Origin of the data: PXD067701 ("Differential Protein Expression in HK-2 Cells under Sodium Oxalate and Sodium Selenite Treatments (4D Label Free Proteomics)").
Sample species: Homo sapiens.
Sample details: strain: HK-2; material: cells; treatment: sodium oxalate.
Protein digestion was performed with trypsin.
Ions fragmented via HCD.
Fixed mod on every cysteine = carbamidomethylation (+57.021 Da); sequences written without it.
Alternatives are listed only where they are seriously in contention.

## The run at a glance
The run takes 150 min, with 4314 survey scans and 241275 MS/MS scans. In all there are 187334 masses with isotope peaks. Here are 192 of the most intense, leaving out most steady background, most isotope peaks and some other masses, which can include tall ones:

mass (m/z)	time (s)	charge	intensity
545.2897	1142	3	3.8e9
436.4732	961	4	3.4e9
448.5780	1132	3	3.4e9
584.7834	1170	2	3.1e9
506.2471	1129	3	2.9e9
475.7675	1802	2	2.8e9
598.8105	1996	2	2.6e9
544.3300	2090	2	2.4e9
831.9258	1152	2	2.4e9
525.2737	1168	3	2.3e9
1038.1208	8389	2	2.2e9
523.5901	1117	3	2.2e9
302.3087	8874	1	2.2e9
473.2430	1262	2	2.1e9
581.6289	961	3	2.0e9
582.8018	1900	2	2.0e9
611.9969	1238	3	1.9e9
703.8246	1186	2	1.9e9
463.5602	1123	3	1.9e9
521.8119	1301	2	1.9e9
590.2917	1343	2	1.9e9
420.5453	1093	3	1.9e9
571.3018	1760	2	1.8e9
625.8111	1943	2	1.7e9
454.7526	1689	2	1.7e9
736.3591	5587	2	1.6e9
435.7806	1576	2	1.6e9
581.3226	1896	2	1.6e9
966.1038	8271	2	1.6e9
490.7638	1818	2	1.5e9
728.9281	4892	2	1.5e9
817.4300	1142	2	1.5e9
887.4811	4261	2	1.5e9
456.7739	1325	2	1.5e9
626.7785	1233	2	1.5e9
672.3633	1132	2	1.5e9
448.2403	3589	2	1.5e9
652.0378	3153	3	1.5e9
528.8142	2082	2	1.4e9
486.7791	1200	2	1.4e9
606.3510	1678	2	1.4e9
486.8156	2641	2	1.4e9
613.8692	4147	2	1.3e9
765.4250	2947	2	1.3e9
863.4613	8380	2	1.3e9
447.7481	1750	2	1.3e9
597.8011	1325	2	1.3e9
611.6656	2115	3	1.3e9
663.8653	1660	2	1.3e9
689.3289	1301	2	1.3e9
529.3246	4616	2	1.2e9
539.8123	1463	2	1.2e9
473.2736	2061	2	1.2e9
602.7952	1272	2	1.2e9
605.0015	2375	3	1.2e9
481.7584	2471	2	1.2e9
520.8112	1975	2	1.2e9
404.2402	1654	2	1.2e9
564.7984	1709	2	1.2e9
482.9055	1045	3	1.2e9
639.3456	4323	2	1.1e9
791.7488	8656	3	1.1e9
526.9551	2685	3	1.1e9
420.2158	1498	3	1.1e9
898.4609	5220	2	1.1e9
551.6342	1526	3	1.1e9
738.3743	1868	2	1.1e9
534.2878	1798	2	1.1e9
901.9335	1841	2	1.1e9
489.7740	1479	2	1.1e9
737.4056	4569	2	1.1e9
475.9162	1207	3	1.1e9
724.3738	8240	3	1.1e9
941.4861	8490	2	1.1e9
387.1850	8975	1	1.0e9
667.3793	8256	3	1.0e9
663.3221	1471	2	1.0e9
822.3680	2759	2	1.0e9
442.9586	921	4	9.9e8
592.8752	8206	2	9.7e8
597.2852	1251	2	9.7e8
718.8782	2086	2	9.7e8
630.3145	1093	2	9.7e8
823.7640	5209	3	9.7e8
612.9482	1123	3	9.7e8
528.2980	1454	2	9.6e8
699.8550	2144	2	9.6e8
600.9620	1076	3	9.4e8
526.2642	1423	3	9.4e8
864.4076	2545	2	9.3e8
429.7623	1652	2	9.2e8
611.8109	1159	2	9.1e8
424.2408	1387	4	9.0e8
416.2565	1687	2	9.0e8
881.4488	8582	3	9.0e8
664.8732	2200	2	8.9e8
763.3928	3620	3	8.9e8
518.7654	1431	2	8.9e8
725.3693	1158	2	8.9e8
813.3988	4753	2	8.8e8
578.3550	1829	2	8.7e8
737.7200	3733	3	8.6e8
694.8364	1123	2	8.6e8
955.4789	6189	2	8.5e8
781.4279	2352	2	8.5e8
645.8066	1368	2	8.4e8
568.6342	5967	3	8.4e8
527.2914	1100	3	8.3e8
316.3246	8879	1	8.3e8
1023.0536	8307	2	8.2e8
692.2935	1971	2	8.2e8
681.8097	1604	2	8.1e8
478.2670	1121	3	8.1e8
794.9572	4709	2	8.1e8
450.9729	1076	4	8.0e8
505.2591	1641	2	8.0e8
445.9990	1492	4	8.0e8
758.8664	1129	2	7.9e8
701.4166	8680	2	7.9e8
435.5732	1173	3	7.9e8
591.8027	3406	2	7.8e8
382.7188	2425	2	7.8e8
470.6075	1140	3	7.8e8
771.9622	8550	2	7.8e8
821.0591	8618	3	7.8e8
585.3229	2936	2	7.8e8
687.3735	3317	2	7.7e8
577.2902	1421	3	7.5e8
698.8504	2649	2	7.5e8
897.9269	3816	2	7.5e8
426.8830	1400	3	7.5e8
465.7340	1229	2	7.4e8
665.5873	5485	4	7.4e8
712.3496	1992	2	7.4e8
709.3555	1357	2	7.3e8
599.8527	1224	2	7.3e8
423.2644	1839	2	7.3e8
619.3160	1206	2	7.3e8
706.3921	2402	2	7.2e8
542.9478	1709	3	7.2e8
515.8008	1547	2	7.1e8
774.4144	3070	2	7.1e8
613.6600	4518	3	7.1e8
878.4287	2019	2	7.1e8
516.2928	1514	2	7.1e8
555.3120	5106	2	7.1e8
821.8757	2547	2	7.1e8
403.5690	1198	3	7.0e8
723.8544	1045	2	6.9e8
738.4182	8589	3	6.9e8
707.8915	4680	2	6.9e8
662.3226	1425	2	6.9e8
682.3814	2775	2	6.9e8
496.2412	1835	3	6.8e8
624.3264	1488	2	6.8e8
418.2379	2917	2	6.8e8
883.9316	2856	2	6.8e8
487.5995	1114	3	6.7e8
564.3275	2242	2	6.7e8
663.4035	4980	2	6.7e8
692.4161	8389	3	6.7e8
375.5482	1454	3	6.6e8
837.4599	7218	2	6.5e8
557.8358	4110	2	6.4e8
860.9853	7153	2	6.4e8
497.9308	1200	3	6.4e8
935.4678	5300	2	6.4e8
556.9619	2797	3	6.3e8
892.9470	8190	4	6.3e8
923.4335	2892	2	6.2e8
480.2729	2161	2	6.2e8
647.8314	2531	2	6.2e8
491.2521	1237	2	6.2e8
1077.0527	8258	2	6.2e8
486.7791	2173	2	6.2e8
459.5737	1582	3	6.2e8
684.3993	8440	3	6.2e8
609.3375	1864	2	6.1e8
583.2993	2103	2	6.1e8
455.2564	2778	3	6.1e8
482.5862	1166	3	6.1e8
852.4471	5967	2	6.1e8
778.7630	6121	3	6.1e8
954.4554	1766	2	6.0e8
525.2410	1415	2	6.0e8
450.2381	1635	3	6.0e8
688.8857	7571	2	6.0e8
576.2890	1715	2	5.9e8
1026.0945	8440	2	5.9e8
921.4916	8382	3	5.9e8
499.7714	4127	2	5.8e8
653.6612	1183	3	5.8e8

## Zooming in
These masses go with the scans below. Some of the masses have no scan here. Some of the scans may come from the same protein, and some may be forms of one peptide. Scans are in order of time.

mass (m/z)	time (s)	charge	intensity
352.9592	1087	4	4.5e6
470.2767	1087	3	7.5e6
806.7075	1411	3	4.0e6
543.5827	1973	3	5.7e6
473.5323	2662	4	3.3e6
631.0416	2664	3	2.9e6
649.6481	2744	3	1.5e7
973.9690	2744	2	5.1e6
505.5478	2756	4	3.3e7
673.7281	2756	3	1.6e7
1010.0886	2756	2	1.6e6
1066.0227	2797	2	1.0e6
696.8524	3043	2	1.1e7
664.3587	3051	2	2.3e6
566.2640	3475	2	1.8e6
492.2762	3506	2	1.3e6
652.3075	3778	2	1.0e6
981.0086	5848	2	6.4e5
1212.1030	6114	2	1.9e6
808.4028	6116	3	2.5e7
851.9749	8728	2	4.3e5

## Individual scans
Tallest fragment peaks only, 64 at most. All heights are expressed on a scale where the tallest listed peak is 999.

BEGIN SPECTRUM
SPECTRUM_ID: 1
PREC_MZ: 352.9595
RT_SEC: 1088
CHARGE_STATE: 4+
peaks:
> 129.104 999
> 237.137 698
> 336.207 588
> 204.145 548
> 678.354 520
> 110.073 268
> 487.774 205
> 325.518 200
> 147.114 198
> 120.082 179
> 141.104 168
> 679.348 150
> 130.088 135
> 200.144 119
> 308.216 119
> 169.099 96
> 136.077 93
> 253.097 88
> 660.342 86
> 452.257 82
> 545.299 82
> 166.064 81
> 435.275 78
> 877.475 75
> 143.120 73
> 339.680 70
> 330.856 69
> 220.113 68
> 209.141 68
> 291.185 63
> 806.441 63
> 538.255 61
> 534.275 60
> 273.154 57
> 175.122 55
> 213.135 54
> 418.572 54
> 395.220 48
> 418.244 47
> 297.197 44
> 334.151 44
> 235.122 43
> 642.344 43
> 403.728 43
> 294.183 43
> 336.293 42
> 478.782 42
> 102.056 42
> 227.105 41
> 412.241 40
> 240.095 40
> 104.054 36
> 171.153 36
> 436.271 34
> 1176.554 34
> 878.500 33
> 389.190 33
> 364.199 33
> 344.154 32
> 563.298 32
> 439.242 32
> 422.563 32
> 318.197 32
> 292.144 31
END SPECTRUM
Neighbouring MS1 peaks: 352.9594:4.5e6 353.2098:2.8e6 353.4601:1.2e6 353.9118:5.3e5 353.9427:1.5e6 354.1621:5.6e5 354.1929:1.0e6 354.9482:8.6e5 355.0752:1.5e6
Candidate sequences:
#1 VHVVPAKPEGTFK 99%
Peak identities: immonium E = 102.056, immonium H = 110.073, immonium F = 120.082, y(1)-H2O+ = 129.104, y(1)-NH3+ = 130.088, internal PA-CO = 141.104, y(1)+ = 147.114, internal PA = 169.099, a(2)+ = 209.141, internal PE = 227.105, b(2)+ = 237.137, y(2)+ = 294.183, internal PAK = 297.197, a(3)+ = 308.216, b(3)-H2O+ = 318.197, y(9)+++ = 325.518, b(3)+ = 336.207, y(6)++ = 339.680, y(7)-NH3++ = 395.220, y(7)++ = 403.728, b(4)+ = 435.275, y(8)++ = 439.242, y(4)+ = 452.257, y(9)++ = 487.774, y(6)-H2O+ = 660.342, y(6)+ = 678.354, y(7)+ = 806.441, y(8)+ = 877.475

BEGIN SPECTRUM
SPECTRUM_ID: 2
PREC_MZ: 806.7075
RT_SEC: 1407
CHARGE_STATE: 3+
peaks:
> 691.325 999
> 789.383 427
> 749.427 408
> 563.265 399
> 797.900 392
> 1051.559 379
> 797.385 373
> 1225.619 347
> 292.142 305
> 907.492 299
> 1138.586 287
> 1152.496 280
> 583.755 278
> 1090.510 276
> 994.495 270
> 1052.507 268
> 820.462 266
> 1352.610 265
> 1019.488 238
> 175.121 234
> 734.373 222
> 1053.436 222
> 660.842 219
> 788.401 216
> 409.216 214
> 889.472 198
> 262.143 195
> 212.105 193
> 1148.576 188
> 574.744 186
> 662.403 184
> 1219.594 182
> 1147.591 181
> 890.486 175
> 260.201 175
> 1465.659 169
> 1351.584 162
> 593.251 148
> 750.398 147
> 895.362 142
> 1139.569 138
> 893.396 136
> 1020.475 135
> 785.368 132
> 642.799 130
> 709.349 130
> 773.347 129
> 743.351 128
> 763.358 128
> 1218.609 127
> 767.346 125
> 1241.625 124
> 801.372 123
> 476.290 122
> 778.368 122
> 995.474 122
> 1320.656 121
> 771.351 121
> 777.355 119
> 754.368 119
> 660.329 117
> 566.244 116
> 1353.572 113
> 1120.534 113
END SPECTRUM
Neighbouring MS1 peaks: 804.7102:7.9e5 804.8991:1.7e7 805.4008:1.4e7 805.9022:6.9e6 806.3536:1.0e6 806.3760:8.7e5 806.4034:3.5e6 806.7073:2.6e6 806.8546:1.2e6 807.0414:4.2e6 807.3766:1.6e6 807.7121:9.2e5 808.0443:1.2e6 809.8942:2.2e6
Candidate sequences:
#1 NAKSSGNSSSSGSGSGSTSAGSSSPGAR picked at isotope +2 55%
#2 VKHLDGEEDGSSDQSQASGTTGGR 10%
Peak identities for the first candidate: y(1)+ = 175.121, y(9)+ = 789.383, y(16)+ = 1352.610

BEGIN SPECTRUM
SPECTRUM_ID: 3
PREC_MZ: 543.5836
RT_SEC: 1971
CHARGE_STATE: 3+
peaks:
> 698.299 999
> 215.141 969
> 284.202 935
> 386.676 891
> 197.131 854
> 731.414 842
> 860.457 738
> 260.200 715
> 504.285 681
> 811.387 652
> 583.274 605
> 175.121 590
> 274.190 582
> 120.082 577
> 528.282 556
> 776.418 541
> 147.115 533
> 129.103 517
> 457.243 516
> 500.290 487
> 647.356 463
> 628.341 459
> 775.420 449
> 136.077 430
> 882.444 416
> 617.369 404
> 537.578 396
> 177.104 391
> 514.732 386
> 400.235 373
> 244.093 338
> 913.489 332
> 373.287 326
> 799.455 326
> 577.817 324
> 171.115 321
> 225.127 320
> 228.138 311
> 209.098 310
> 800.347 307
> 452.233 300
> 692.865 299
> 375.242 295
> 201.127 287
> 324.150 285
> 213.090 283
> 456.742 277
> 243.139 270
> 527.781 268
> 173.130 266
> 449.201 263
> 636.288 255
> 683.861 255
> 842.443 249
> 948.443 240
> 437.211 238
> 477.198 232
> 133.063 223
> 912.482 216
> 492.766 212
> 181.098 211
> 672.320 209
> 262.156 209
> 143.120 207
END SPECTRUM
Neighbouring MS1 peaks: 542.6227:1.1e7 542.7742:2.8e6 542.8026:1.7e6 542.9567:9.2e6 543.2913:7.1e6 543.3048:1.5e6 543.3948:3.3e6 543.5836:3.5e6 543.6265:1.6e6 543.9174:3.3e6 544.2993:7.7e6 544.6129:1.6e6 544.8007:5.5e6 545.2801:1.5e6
Candidate sequences:
#1 EPMHWHLDMYNR 99%
Peak identities: immonium Y = 136.077, y(1)+ = 175.121, b(2)-H2O+ = 209.098, y(3)+ = 452.233, b(4)-H2O+ = 477.198, b(8)-H2O++ = 514.732, precursor-H2O+++ = 537.578, y(4)+ = 583.274, y(9)++ = 636.288, y(5)+ = 698.299, b(6)-H2O+ = 800.347, y(6)+ = 811.387, y(7)+ = 948.443

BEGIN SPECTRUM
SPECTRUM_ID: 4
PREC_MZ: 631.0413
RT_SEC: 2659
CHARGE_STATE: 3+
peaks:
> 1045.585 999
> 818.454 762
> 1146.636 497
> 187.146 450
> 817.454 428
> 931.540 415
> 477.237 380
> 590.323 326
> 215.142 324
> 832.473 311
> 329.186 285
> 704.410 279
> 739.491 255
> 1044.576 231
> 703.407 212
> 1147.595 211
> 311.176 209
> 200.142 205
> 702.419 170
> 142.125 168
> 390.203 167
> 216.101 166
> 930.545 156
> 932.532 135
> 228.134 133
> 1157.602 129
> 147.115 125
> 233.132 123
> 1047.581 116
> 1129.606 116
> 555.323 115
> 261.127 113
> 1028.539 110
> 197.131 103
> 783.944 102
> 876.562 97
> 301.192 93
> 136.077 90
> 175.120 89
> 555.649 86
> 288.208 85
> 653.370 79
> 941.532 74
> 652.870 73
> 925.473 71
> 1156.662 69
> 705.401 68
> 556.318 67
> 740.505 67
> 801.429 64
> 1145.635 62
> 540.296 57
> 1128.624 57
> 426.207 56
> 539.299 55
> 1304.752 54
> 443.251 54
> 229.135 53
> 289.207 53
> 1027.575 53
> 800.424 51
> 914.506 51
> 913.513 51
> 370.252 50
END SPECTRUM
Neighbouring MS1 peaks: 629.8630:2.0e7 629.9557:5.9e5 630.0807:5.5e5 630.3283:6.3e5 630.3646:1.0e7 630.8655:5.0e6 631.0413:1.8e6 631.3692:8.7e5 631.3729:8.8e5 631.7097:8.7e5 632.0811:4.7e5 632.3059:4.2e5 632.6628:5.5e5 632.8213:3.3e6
Candidate sequences:
#1 VKPYVEEGLHPQIIIR 85%
Peak identities: immonium Y = 136.077, y(1)+ = 175.120, y(2)+ = 288.208, y(6)++ = 370.252, y(11)++ = 652.870, y(11)++ isotope = 653.370, y(12)++ = 702.419, y(6)+ = 739.491, y(13)++ = 783.944, y(14)++ = 832.473, y(7)+ = 876.562, y(11)+ = 1304.752

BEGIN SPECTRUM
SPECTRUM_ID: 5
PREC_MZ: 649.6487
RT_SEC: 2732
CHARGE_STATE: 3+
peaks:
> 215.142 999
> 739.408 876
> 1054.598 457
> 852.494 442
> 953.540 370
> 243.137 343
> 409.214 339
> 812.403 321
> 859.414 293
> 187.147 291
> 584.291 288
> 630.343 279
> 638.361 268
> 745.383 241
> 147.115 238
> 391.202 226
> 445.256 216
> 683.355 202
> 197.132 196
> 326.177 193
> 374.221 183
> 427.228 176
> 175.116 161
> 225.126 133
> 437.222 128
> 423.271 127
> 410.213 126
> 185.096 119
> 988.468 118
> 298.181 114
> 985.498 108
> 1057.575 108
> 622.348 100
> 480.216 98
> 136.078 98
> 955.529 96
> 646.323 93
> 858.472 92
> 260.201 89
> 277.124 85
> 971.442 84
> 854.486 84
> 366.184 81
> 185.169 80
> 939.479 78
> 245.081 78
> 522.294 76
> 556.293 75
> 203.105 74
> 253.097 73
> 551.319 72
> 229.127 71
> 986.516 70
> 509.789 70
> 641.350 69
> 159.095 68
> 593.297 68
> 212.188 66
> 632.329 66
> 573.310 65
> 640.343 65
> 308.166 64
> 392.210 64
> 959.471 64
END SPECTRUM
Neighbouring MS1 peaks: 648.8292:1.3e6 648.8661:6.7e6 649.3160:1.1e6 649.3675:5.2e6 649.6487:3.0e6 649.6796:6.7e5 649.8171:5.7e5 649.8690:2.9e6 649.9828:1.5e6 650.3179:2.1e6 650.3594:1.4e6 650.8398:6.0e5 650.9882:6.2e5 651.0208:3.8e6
Candidate sequences:
#1 HDIAFVEFENDGQAGAAR 99%
Peak identities: y(1)+ = 175.116, y(2)-NH3+ = 229.127, b(2)+ = 253.097, b(3)+ = 366.184, y(4)+ = 374.221, b(4)+ = 437.222, y(5)+ = 445.256, y(6)-NH3+ = 556.293, y(6)+ = 573.310, b(5)+ = 584.291, y(7)+ = 630.343, b(6)+ = 683.355, y(8)+ = 745.383, b(7)+ = 812.403, y(9)+ = 859.414, b(8)+ = 959.471, y(10)-NH3+ = 971.442, y(10)+ = 988.468

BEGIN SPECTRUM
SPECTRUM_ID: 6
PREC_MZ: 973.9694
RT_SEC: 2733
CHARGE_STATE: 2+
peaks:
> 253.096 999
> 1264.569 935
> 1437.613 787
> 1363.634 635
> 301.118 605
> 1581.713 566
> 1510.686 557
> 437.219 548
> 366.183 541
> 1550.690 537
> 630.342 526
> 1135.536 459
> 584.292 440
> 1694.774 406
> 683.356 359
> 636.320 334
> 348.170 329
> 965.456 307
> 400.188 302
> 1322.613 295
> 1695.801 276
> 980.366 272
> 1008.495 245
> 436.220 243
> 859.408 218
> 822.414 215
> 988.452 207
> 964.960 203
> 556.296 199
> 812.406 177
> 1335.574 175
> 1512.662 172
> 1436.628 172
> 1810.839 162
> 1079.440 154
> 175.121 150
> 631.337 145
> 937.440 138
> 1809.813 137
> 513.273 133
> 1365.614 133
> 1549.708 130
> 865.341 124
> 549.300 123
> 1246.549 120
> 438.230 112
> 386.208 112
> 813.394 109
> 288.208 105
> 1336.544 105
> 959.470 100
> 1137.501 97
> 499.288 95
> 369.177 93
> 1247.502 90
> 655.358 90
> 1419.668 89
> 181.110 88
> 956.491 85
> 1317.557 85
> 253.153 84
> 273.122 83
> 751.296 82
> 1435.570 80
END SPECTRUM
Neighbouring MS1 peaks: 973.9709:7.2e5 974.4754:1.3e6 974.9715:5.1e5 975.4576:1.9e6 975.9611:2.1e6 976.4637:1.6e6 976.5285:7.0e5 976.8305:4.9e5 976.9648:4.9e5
Same neutral mass as scan 5, in a different charge state and at about the same time. Shared peaks include that scan's b(5)+, b(6)+, b(7)+, b(8)+, y(1)+, y(7)+, y(9)+ and y(10)+.
Candidate sequences:
#1 HDIAFVEFENDGQAGAAR 99%
Peak identities: y(1)+ = 175.121, b(2)+ = 253.096, internal DGQ = 301.118, b(3)-H2O+ = 348.170, b(3)+ = 366.183, b(4)+ = 437.219, y(6)-NH3+ = 556.296, b(5)+ = 584.292, y(7)+ = 630.342, a(6)+ = 655.358, b(6)+ = 683.356, b(7)+ = 812.406, y(9)+ = 859.408, b(8)+ = 959.470, precursor-H2O++ = 964.960, precursor-NH3++ = 965.456, y(10)+ = 988.452, y(11)+ = 1135.536, y(12)-H2O+ = 1246.549, y(12)+ = 1264.569, b(11)+ = 1317.557, y(13)+ = 1363.634, y(14)+ = 1510.686, y(15)+ = 1581.713, y(17)+ = 1809.813

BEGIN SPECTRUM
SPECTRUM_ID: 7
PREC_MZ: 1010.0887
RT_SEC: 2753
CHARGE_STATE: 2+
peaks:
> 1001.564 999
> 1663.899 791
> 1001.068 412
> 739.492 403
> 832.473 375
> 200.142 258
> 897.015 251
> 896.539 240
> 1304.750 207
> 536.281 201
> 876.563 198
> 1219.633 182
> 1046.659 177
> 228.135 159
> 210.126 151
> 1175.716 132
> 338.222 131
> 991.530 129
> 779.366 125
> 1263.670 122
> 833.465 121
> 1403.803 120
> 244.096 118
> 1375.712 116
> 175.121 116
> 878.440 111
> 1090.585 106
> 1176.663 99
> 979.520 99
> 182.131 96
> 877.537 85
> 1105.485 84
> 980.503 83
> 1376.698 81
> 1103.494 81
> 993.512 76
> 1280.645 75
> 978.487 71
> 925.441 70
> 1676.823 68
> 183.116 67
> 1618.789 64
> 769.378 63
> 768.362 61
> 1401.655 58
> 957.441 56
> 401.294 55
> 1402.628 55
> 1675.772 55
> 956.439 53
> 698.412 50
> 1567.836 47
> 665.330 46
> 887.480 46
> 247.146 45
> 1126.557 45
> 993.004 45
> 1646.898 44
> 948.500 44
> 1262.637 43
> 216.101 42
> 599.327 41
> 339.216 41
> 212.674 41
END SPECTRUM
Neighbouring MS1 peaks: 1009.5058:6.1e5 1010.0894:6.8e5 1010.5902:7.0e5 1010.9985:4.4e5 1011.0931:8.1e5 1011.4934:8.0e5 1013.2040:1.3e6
Relative to scan 4, the neutral mass is about 128.06 Da heavier. Recurring here: scan 4's y(1)+, y(6)+, y(7)+, y(11)+ and y(14)++.
Candidate sequences:
#1 QVKPYVEEGLHPQIIIR 99%
Peak identities: y(1)+ = 175.121, a(2)+ = 200.142, b(2)-H2O+ = 210.126, b(2)+ = 228.135, b(3)-H2O+ = 338.222, y(3)+ = 401.294, b(5)-NH3+ = 599.327, y(6)+ = 739.492, y(14)++ = 832.473, y(7)+ = 876.563, precursor-H2O++ = 1001.068, precursor-NH3++ = 1001.564, y(9)+ = 1046.659, y(10)+ = 1175.716, b(11)-NH3+ = 1263.670, y(11)+ = 1304.750, y(12)+ = 1403.803, y(14)-NH3+ = 1646.898, y(14)+ = 1663.899

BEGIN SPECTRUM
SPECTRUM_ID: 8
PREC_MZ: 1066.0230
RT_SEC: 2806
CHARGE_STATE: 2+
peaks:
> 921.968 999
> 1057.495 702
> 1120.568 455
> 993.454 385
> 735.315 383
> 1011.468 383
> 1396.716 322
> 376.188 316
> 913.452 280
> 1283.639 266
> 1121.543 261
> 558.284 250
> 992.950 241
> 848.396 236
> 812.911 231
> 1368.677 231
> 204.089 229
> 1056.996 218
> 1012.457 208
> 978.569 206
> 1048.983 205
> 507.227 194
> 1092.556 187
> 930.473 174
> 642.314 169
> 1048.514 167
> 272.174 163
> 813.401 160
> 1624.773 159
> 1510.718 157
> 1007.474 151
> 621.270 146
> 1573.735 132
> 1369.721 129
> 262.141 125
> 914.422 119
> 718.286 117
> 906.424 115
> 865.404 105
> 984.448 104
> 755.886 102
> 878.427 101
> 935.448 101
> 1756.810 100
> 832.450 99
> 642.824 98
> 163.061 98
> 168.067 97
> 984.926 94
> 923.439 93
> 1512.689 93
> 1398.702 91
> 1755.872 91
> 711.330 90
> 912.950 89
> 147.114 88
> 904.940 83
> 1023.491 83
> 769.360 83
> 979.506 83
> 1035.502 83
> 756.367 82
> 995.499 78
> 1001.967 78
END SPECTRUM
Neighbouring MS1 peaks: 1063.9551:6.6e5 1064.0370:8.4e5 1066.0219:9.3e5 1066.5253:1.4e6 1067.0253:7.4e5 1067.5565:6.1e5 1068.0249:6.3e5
Candidate sequences:
#1 (+42.01)-MDIRPNHTIYINNMNDK 99%
Peak identities: y(1)+ = 147.114, y(2)+ = 262.141, y(3)+ = 376.188, y(4)+ = 507.227, b(4)+ = 558.284, y(5)+ = 621.270, b(10)++ = 642.314, y(6)-NH3+ = 718.286, y(6)+ = 735.315, b(12)++ = 755.886, b(6)+ = 769.360, b(13)++ = 812.911, y(7)+ = 848.396, b(14)++ = 878.427, b(7)+ = 906.424, y(15)-H2O++ = 912.950, y(15)-NH3++ = 913.452, y(15)++ = 921.968, b(15)++ = 935.448, y(16)++ = 979.506, b(16)-NH3++ = 984.448, b(16)++ = 992.950, y(8)-H2O+ = 993.454, b(8)+ = 1007.474, y(8)+ = 1011.468, precursor-H2O++ = 1056.996, precursor-NH3++ = 1057.495, b(9)+ = 1120.568, b(10)+ = 1283.639, b(11)+ = 1396.716, b(12)+ = 1510.718, y(13)+ = 1573.735, b(13)+ = 1624.773, b(14)+ = 1755.872

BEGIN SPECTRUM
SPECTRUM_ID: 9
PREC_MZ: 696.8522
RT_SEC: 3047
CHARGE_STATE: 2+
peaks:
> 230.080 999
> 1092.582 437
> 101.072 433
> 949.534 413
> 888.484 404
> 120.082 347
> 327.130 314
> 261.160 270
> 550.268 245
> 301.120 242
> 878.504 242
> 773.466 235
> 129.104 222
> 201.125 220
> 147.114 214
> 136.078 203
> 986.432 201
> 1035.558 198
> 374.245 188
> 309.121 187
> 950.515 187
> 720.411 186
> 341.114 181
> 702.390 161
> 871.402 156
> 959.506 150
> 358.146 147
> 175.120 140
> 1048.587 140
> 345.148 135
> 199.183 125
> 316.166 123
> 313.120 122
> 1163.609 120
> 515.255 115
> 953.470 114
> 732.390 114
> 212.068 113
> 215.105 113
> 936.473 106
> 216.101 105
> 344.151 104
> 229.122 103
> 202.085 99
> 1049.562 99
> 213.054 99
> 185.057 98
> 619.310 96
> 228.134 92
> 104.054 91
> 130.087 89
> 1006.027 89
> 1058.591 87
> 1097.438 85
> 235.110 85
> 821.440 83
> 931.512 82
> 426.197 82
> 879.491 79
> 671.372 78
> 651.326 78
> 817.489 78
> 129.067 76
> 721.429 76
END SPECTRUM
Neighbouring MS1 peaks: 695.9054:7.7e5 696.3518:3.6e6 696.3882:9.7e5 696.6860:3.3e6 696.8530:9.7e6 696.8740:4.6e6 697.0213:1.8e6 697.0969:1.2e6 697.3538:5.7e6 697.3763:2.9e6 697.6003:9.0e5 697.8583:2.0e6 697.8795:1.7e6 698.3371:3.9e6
Candidate sequences:
#1 DNAGFDATNILNK 99%
Peak identities: immonium F = 120.082, y(1)-H2O+ = 129.104, y(1)-NH3+ = 130.087, y(1)+ = 147.114, a(2)+ = 202.085, b(2)-H2O+ = 212.068, b(2)-NH3+ = 213.054, b(2)+ = 230.080, y(2)+ = 261.160, b(3)+ = 301.120, b(4)-NH3+ = 341.114, b(4)+ = 358.146, y(3)+ = 374.245, y(7)+ = 773.466, y(8)+ = 888.484, y(9)+ = 1035.558, y(10)+ = 1092.582, y(11)+ = 1163.609

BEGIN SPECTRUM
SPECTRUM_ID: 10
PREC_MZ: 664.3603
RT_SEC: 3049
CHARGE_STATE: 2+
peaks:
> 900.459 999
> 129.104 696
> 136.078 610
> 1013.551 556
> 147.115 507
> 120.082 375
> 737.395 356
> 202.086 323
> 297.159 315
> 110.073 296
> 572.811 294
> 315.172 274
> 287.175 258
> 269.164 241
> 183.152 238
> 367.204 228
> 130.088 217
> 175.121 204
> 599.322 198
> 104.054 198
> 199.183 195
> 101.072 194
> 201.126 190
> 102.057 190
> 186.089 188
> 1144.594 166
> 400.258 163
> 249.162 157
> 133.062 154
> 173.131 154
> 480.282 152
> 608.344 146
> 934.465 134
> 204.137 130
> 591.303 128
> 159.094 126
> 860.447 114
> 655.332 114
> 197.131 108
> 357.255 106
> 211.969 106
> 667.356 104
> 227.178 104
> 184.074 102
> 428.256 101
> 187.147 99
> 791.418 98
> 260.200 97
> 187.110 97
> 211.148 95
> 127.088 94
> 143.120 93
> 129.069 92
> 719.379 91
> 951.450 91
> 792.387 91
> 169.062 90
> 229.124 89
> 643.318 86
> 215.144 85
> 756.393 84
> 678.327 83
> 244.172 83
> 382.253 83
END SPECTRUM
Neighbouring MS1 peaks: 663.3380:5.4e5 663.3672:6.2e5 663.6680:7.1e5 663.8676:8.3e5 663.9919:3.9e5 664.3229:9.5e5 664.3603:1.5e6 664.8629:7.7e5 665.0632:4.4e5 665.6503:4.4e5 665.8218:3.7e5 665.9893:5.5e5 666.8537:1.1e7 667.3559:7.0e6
Candidate sequences:
#1 GGSLLYEQLGYK 99%
Peak identities: immonium Q = 101.072, immonium E = 102.057, y(1)-H2O+ = 129.104, y(1)-NH3+ = 130.088, immonium Y = 136.078, y(1)+ = 147.115, b(3)-H2O+ = 184.074, b(3)+ = 202.086, a(4)+ = 287.175, b(4)-H2O+ = 297.159, b(4)+ = 315.172, y(3)+ = 367.204, a(5)+ = 400.258, b(5)+ = 428.256, y(5)+ = 608.344, y(6)-H2O+ = 719.379, y(6)+ = 737.395, y(7)+ = 900.459, y(8)+ = 1013.551

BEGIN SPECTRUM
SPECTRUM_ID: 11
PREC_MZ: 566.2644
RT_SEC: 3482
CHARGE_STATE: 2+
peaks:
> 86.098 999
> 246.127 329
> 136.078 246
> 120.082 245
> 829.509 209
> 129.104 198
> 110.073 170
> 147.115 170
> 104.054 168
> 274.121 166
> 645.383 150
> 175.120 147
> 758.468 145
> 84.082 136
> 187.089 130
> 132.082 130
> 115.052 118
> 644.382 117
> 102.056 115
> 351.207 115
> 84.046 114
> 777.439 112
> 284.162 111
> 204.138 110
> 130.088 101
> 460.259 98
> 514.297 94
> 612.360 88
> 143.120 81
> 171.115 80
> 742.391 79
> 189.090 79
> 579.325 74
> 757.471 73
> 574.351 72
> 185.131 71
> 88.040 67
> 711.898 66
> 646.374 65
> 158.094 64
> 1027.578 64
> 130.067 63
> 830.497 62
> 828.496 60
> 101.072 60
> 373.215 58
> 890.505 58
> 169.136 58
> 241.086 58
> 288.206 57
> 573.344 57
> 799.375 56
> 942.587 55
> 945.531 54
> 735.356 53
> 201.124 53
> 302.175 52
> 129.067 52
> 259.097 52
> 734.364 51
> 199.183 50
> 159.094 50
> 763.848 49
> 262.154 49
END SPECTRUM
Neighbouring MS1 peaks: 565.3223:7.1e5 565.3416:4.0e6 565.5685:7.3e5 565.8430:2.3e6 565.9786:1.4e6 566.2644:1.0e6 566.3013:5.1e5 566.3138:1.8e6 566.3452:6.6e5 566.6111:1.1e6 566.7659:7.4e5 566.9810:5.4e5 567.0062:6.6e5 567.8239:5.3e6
Candidate sequences:
#1 EEMYDIFGK 90%
Peak identities: immonium E-H2O = 84.046, immonium K-NH3 = 84.082, immonium L/I = 86.098, immonium D = 88.040, a(1)+ = 102.056, immonium M = 104.054, immonium F = 120.082, y(1)-H2O+ = 129.104, y(1)-NH3+ = 130.088, immonium Y = 136.078, y(1)+ = 147.115, y(2)+ = 204.138, b(2)-H2O+ = 241.086, b(2)+ = 259.097, y(3)+ = 351.207, y(5)+ = 579.325, y(6)+ = 742.391

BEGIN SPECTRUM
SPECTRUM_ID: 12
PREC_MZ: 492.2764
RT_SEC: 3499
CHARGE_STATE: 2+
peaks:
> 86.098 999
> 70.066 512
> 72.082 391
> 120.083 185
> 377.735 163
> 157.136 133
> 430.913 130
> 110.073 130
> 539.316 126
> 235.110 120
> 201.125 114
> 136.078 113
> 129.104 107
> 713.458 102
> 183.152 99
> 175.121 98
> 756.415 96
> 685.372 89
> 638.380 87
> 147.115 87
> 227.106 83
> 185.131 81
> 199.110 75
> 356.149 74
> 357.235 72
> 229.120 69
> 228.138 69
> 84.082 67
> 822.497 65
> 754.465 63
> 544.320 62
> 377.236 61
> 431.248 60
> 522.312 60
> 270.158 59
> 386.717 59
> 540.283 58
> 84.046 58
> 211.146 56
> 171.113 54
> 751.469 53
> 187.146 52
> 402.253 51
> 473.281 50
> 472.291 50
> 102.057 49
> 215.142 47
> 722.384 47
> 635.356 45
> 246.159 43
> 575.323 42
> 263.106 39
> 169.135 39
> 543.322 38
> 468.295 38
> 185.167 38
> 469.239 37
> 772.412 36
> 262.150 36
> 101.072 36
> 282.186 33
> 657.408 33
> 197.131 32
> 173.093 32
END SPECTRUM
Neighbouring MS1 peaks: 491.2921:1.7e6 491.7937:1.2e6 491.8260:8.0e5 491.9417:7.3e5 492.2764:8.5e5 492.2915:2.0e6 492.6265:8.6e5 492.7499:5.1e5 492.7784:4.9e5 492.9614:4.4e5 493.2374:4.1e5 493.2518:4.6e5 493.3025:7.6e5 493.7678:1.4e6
Candidate sequences:
#1 GGIAYFLSR 55%
Peak identities: immonium L/I = 86.098, immonium F = 120.083, immonium Y = 136.078, y(1)+ = 175.121, b(3)+ = 228.138, y(2)+ = 262.150, y(3)-H2O+ = 357.235, y(4)+ = 522.312, y(5)+ = 685.372, b(7)+ = 722.384, y(6)+ = 756.415

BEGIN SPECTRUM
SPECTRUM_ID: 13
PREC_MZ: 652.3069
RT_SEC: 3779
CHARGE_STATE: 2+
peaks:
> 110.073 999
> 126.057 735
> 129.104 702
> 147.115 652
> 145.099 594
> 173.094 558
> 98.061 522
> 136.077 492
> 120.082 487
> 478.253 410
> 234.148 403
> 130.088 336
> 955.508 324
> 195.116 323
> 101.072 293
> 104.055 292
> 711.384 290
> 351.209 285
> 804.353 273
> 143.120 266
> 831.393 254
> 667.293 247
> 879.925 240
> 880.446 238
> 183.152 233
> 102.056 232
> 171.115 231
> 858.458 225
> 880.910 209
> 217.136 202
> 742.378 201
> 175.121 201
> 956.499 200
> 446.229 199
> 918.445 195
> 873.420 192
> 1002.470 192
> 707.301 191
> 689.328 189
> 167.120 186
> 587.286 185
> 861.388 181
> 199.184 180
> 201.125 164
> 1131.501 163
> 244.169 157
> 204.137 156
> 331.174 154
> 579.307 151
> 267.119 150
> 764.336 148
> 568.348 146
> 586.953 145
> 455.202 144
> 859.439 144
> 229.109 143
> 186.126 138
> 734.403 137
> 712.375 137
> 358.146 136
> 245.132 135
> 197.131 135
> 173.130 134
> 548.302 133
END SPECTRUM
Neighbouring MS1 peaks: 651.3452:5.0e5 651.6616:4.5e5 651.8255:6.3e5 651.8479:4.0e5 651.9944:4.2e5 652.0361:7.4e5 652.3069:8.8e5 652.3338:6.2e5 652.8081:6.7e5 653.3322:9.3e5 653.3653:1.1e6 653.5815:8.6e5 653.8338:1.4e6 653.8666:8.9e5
Against scan 11, this peptide measures about 172.09 Da heavier. The peaks in common include scan 11's y(1)+, y(2)+, y(3)+ and y(6)+.
Candidate sequences:
#1 TAEEMYDIFGK 99%
Peak identities: immonium E = 102.056, immonium M = 104.055, immonium F = 120.082, y(1)-H2O+ = 129.104, y(1)-NH3+ = 130.088, immonium Y = 136.077, a(2)+ = 145.099, y(1)+ = 147.115, b(2)+ = 173.094, y(2)-H2O+ = 186.126, y(2)+ = 204.137, y(3)+ = 351.209, y(5)+ = 579.307, y(6)+ = 742.378, y(7)+ = 873.420, y(8)+ = 1002.470, y(9)+ = 1131.501

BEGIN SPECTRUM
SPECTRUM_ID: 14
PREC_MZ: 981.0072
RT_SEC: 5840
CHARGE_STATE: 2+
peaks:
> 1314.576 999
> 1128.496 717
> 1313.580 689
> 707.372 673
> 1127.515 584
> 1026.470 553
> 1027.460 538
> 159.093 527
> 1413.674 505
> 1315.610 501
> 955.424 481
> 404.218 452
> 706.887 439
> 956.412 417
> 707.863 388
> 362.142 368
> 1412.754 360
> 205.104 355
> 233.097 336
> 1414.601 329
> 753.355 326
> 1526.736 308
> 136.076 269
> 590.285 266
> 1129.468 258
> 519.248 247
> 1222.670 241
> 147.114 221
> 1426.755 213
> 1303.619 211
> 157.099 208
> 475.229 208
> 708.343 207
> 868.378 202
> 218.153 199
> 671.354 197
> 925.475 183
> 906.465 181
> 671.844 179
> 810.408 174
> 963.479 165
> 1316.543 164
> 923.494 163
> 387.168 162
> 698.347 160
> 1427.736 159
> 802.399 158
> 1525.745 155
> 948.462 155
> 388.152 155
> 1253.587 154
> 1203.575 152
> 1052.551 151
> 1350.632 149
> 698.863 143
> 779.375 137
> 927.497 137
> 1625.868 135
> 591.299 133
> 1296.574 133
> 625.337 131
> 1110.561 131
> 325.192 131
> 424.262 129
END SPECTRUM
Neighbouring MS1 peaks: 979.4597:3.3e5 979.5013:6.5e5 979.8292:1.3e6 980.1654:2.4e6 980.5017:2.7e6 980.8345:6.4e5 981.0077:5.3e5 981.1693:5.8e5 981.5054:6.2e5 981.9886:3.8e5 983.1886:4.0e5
Candidate sequences:
#1 DTGNFGFGIQEHIDLGIK 45%
Peak identities: y(1)+ = 147.114, b(4)+ = 388.152, y(17)++ = 923.494, y(11)+ = 1222.670, y(13)+ = 1426.755

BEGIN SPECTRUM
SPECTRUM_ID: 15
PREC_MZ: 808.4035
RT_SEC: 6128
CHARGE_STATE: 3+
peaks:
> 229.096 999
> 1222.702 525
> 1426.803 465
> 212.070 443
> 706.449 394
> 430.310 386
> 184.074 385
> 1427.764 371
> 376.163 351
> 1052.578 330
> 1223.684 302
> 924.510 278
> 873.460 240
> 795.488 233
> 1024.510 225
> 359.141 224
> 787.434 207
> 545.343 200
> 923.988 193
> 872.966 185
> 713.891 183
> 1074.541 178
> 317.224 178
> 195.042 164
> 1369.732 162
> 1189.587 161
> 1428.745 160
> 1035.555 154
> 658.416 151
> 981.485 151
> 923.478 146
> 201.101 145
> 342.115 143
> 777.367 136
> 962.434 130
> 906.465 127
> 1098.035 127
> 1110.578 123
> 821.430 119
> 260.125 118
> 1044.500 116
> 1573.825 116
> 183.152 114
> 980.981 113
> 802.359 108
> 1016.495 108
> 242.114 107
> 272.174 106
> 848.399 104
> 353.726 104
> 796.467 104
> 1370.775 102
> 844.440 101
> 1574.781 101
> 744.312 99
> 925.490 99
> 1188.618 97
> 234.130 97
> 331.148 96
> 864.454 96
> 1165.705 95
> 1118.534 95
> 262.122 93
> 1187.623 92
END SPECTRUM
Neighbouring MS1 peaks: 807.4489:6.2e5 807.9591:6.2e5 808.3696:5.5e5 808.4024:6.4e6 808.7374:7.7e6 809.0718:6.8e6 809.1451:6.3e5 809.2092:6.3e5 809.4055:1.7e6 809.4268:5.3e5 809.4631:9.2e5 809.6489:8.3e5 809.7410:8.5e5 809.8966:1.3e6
Candidate sequences:
#1 NNFSDTGNFGFGIQEHIDLGIK 99%
Peak identities: a(2)+ = 201.101, b(2)-NH3+ = 212.070, b(2)+ = 229.096, internal NF = 262.122, y(3)+ = 317.224, b(3)-NH3+ = 359.141, b(3)+ = 376.163, y(4)+ = 430.310, y(6)+ = 658.416, y(13)++ = 713.891, y(14)++ = 787.434, y(7)+ = 795.488, y(15)++ = 844.440, y(16)-NH3++ = 864.454, y(16)++ = 872.966, y(16)++ isotope = 873.460, y(17)++ = 923.478, y(17)++ isotope = 923.988, y(8)+ = 924.510, y(18)++ = 980.981, y(18)++ isotope = 981.485, y(19)++ = 1024.510, y(9)-NH3+ = 1035.555, y(9)+ = 1052.578, y(20)++ = 1098.035, y(11)+ = 1222.702, y(12)+ = 1369.732, y(14)+ = 1573.825

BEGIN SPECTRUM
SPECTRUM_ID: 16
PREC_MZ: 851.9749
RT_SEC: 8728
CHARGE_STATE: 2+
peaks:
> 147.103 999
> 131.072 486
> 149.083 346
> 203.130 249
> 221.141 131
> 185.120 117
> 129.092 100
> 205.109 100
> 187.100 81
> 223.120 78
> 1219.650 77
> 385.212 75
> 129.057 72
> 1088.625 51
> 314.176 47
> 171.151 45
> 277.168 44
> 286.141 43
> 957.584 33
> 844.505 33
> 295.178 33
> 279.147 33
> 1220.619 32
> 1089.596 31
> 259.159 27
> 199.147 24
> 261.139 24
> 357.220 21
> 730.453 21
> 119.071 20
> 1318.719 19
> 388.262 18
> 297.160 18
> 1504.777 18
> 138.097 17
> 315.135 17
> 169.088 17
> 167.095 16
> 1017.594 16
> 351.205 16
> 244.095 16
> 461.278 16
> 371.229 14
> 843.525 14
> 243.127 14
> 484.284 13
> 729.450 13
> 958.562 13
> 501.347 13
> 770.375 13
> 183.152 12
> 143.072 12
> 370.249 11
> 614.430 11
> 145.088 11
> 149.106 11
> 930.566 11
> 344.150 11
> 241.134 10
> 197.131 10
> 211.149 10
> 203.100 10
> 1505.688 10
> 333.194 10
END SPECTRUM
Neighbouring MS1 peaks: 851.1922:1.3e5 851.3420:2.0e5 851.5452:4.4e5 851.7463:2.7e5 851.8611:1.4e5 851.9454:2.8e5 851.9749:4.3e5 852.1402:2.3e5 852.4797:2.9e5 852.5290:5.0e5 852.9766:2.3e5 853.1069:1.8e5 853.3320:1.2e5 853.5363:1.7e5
Candidate sequences:
#1 VVDAVMMLDDLLQLK 90%
Peak identities: a(2)+ = 171.151, b(2)+ = 199.147, b(3)+ = 314.176, a(4)+ = 357.220, y(3)-H2O+ = 370.249, y(3)-NH3+ = 371.229, b(4)+ = 385.212, y(3)+ = 388.262, b(5)+ = 484.284, y(4)+ = 501.347, y(5)+ = 614.430, y(6)+ = 729.450, y(8)+ = 957.584, y(9)+ = 1088.625, y(10)+ = 1219.650, y(11)+ = 1318.719, y(13)+ = 1504.777

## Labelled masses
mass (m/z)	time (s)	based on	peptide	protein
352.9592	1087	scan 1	VHVVPAKPEGTFK	MRPL27
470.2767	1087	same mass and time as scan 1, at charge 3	VHVVPAKPEGTFK	MRPL27
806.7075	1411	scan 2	NAKSSGNSSSSGSGSGSTSAGSSSPGAR picked at isotope +2 (uncertain)	ASPH, if the peptide is right
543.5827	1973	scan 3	EPMHWHLDMYNR	NDUFB8
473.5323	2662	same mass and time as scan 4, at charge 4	VKPYVEEGLHPQIIIR	CCT7
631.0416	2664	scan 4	VKPYVEEGLHPQIIIR	CCT7
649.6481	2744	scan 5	HDIAFVEFENDGQAGAAR	SNRPB2
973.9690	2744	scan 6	HDIAFVEFENDGQAGAAR	SNRPB2
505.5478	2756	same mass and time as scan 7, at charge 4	QVKPYVEEGLHPQIIIR	CCT7
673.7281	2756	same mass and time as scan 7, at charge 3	QVKPYVEEGLHPQIIIR	CCT7
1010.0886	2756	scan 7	QVKPYVEEGLHPQIIIR	CCT7
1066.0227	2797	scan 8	(+42.01)-MDIRPNHTIYINNMNDK	SNRPB2
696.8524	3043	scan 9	DNAGFDATNILNK	CCT7
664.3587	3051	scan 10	GGSLLYEQLGYK	SLC38A2
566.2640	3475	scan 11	EEMYDIFGK	SF3B6
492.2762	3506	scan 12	GGIAYFLSR (uncertain)	DHX36, if the peptide is right
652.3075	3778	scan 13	TAEEMYDIFGK	SF3B6
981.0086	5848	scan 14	DTGNFGFGIQEHIDLGIK (only a guess)	RPL11, if the peptide is right
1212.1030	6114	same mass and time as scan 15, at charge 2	NNFSDTGNFGFGIQEHIDLGIK	RPL11
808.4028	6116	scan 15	NNFSDTGNFGFGIQEHIDLGIK	RPL11
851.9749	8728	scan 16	VVDAVMMLDDLLQLK	CCT7

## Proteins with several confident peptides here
- Scans 4, 7, 9 and 16: 4 peptides of T-complex protein 1 subunit eta (CCT7, Q99832). These scans cover residues 107-123, 179-193 and 451-463 of its 543 residues.
- Scans 5, 6 and 8: 2 peptides of U2 small nuclear ribonucleoprotein B'' (SNRPB2, P08579). These scans cover residues 1-17 and 187-204 of its 225 residues.
- Scans 11 and 13: 2 peptides of Splicing factor 3B subunit 6 (SF3B6, Q9Y3B4). These scans cover residues 31-41 of its 125 residues.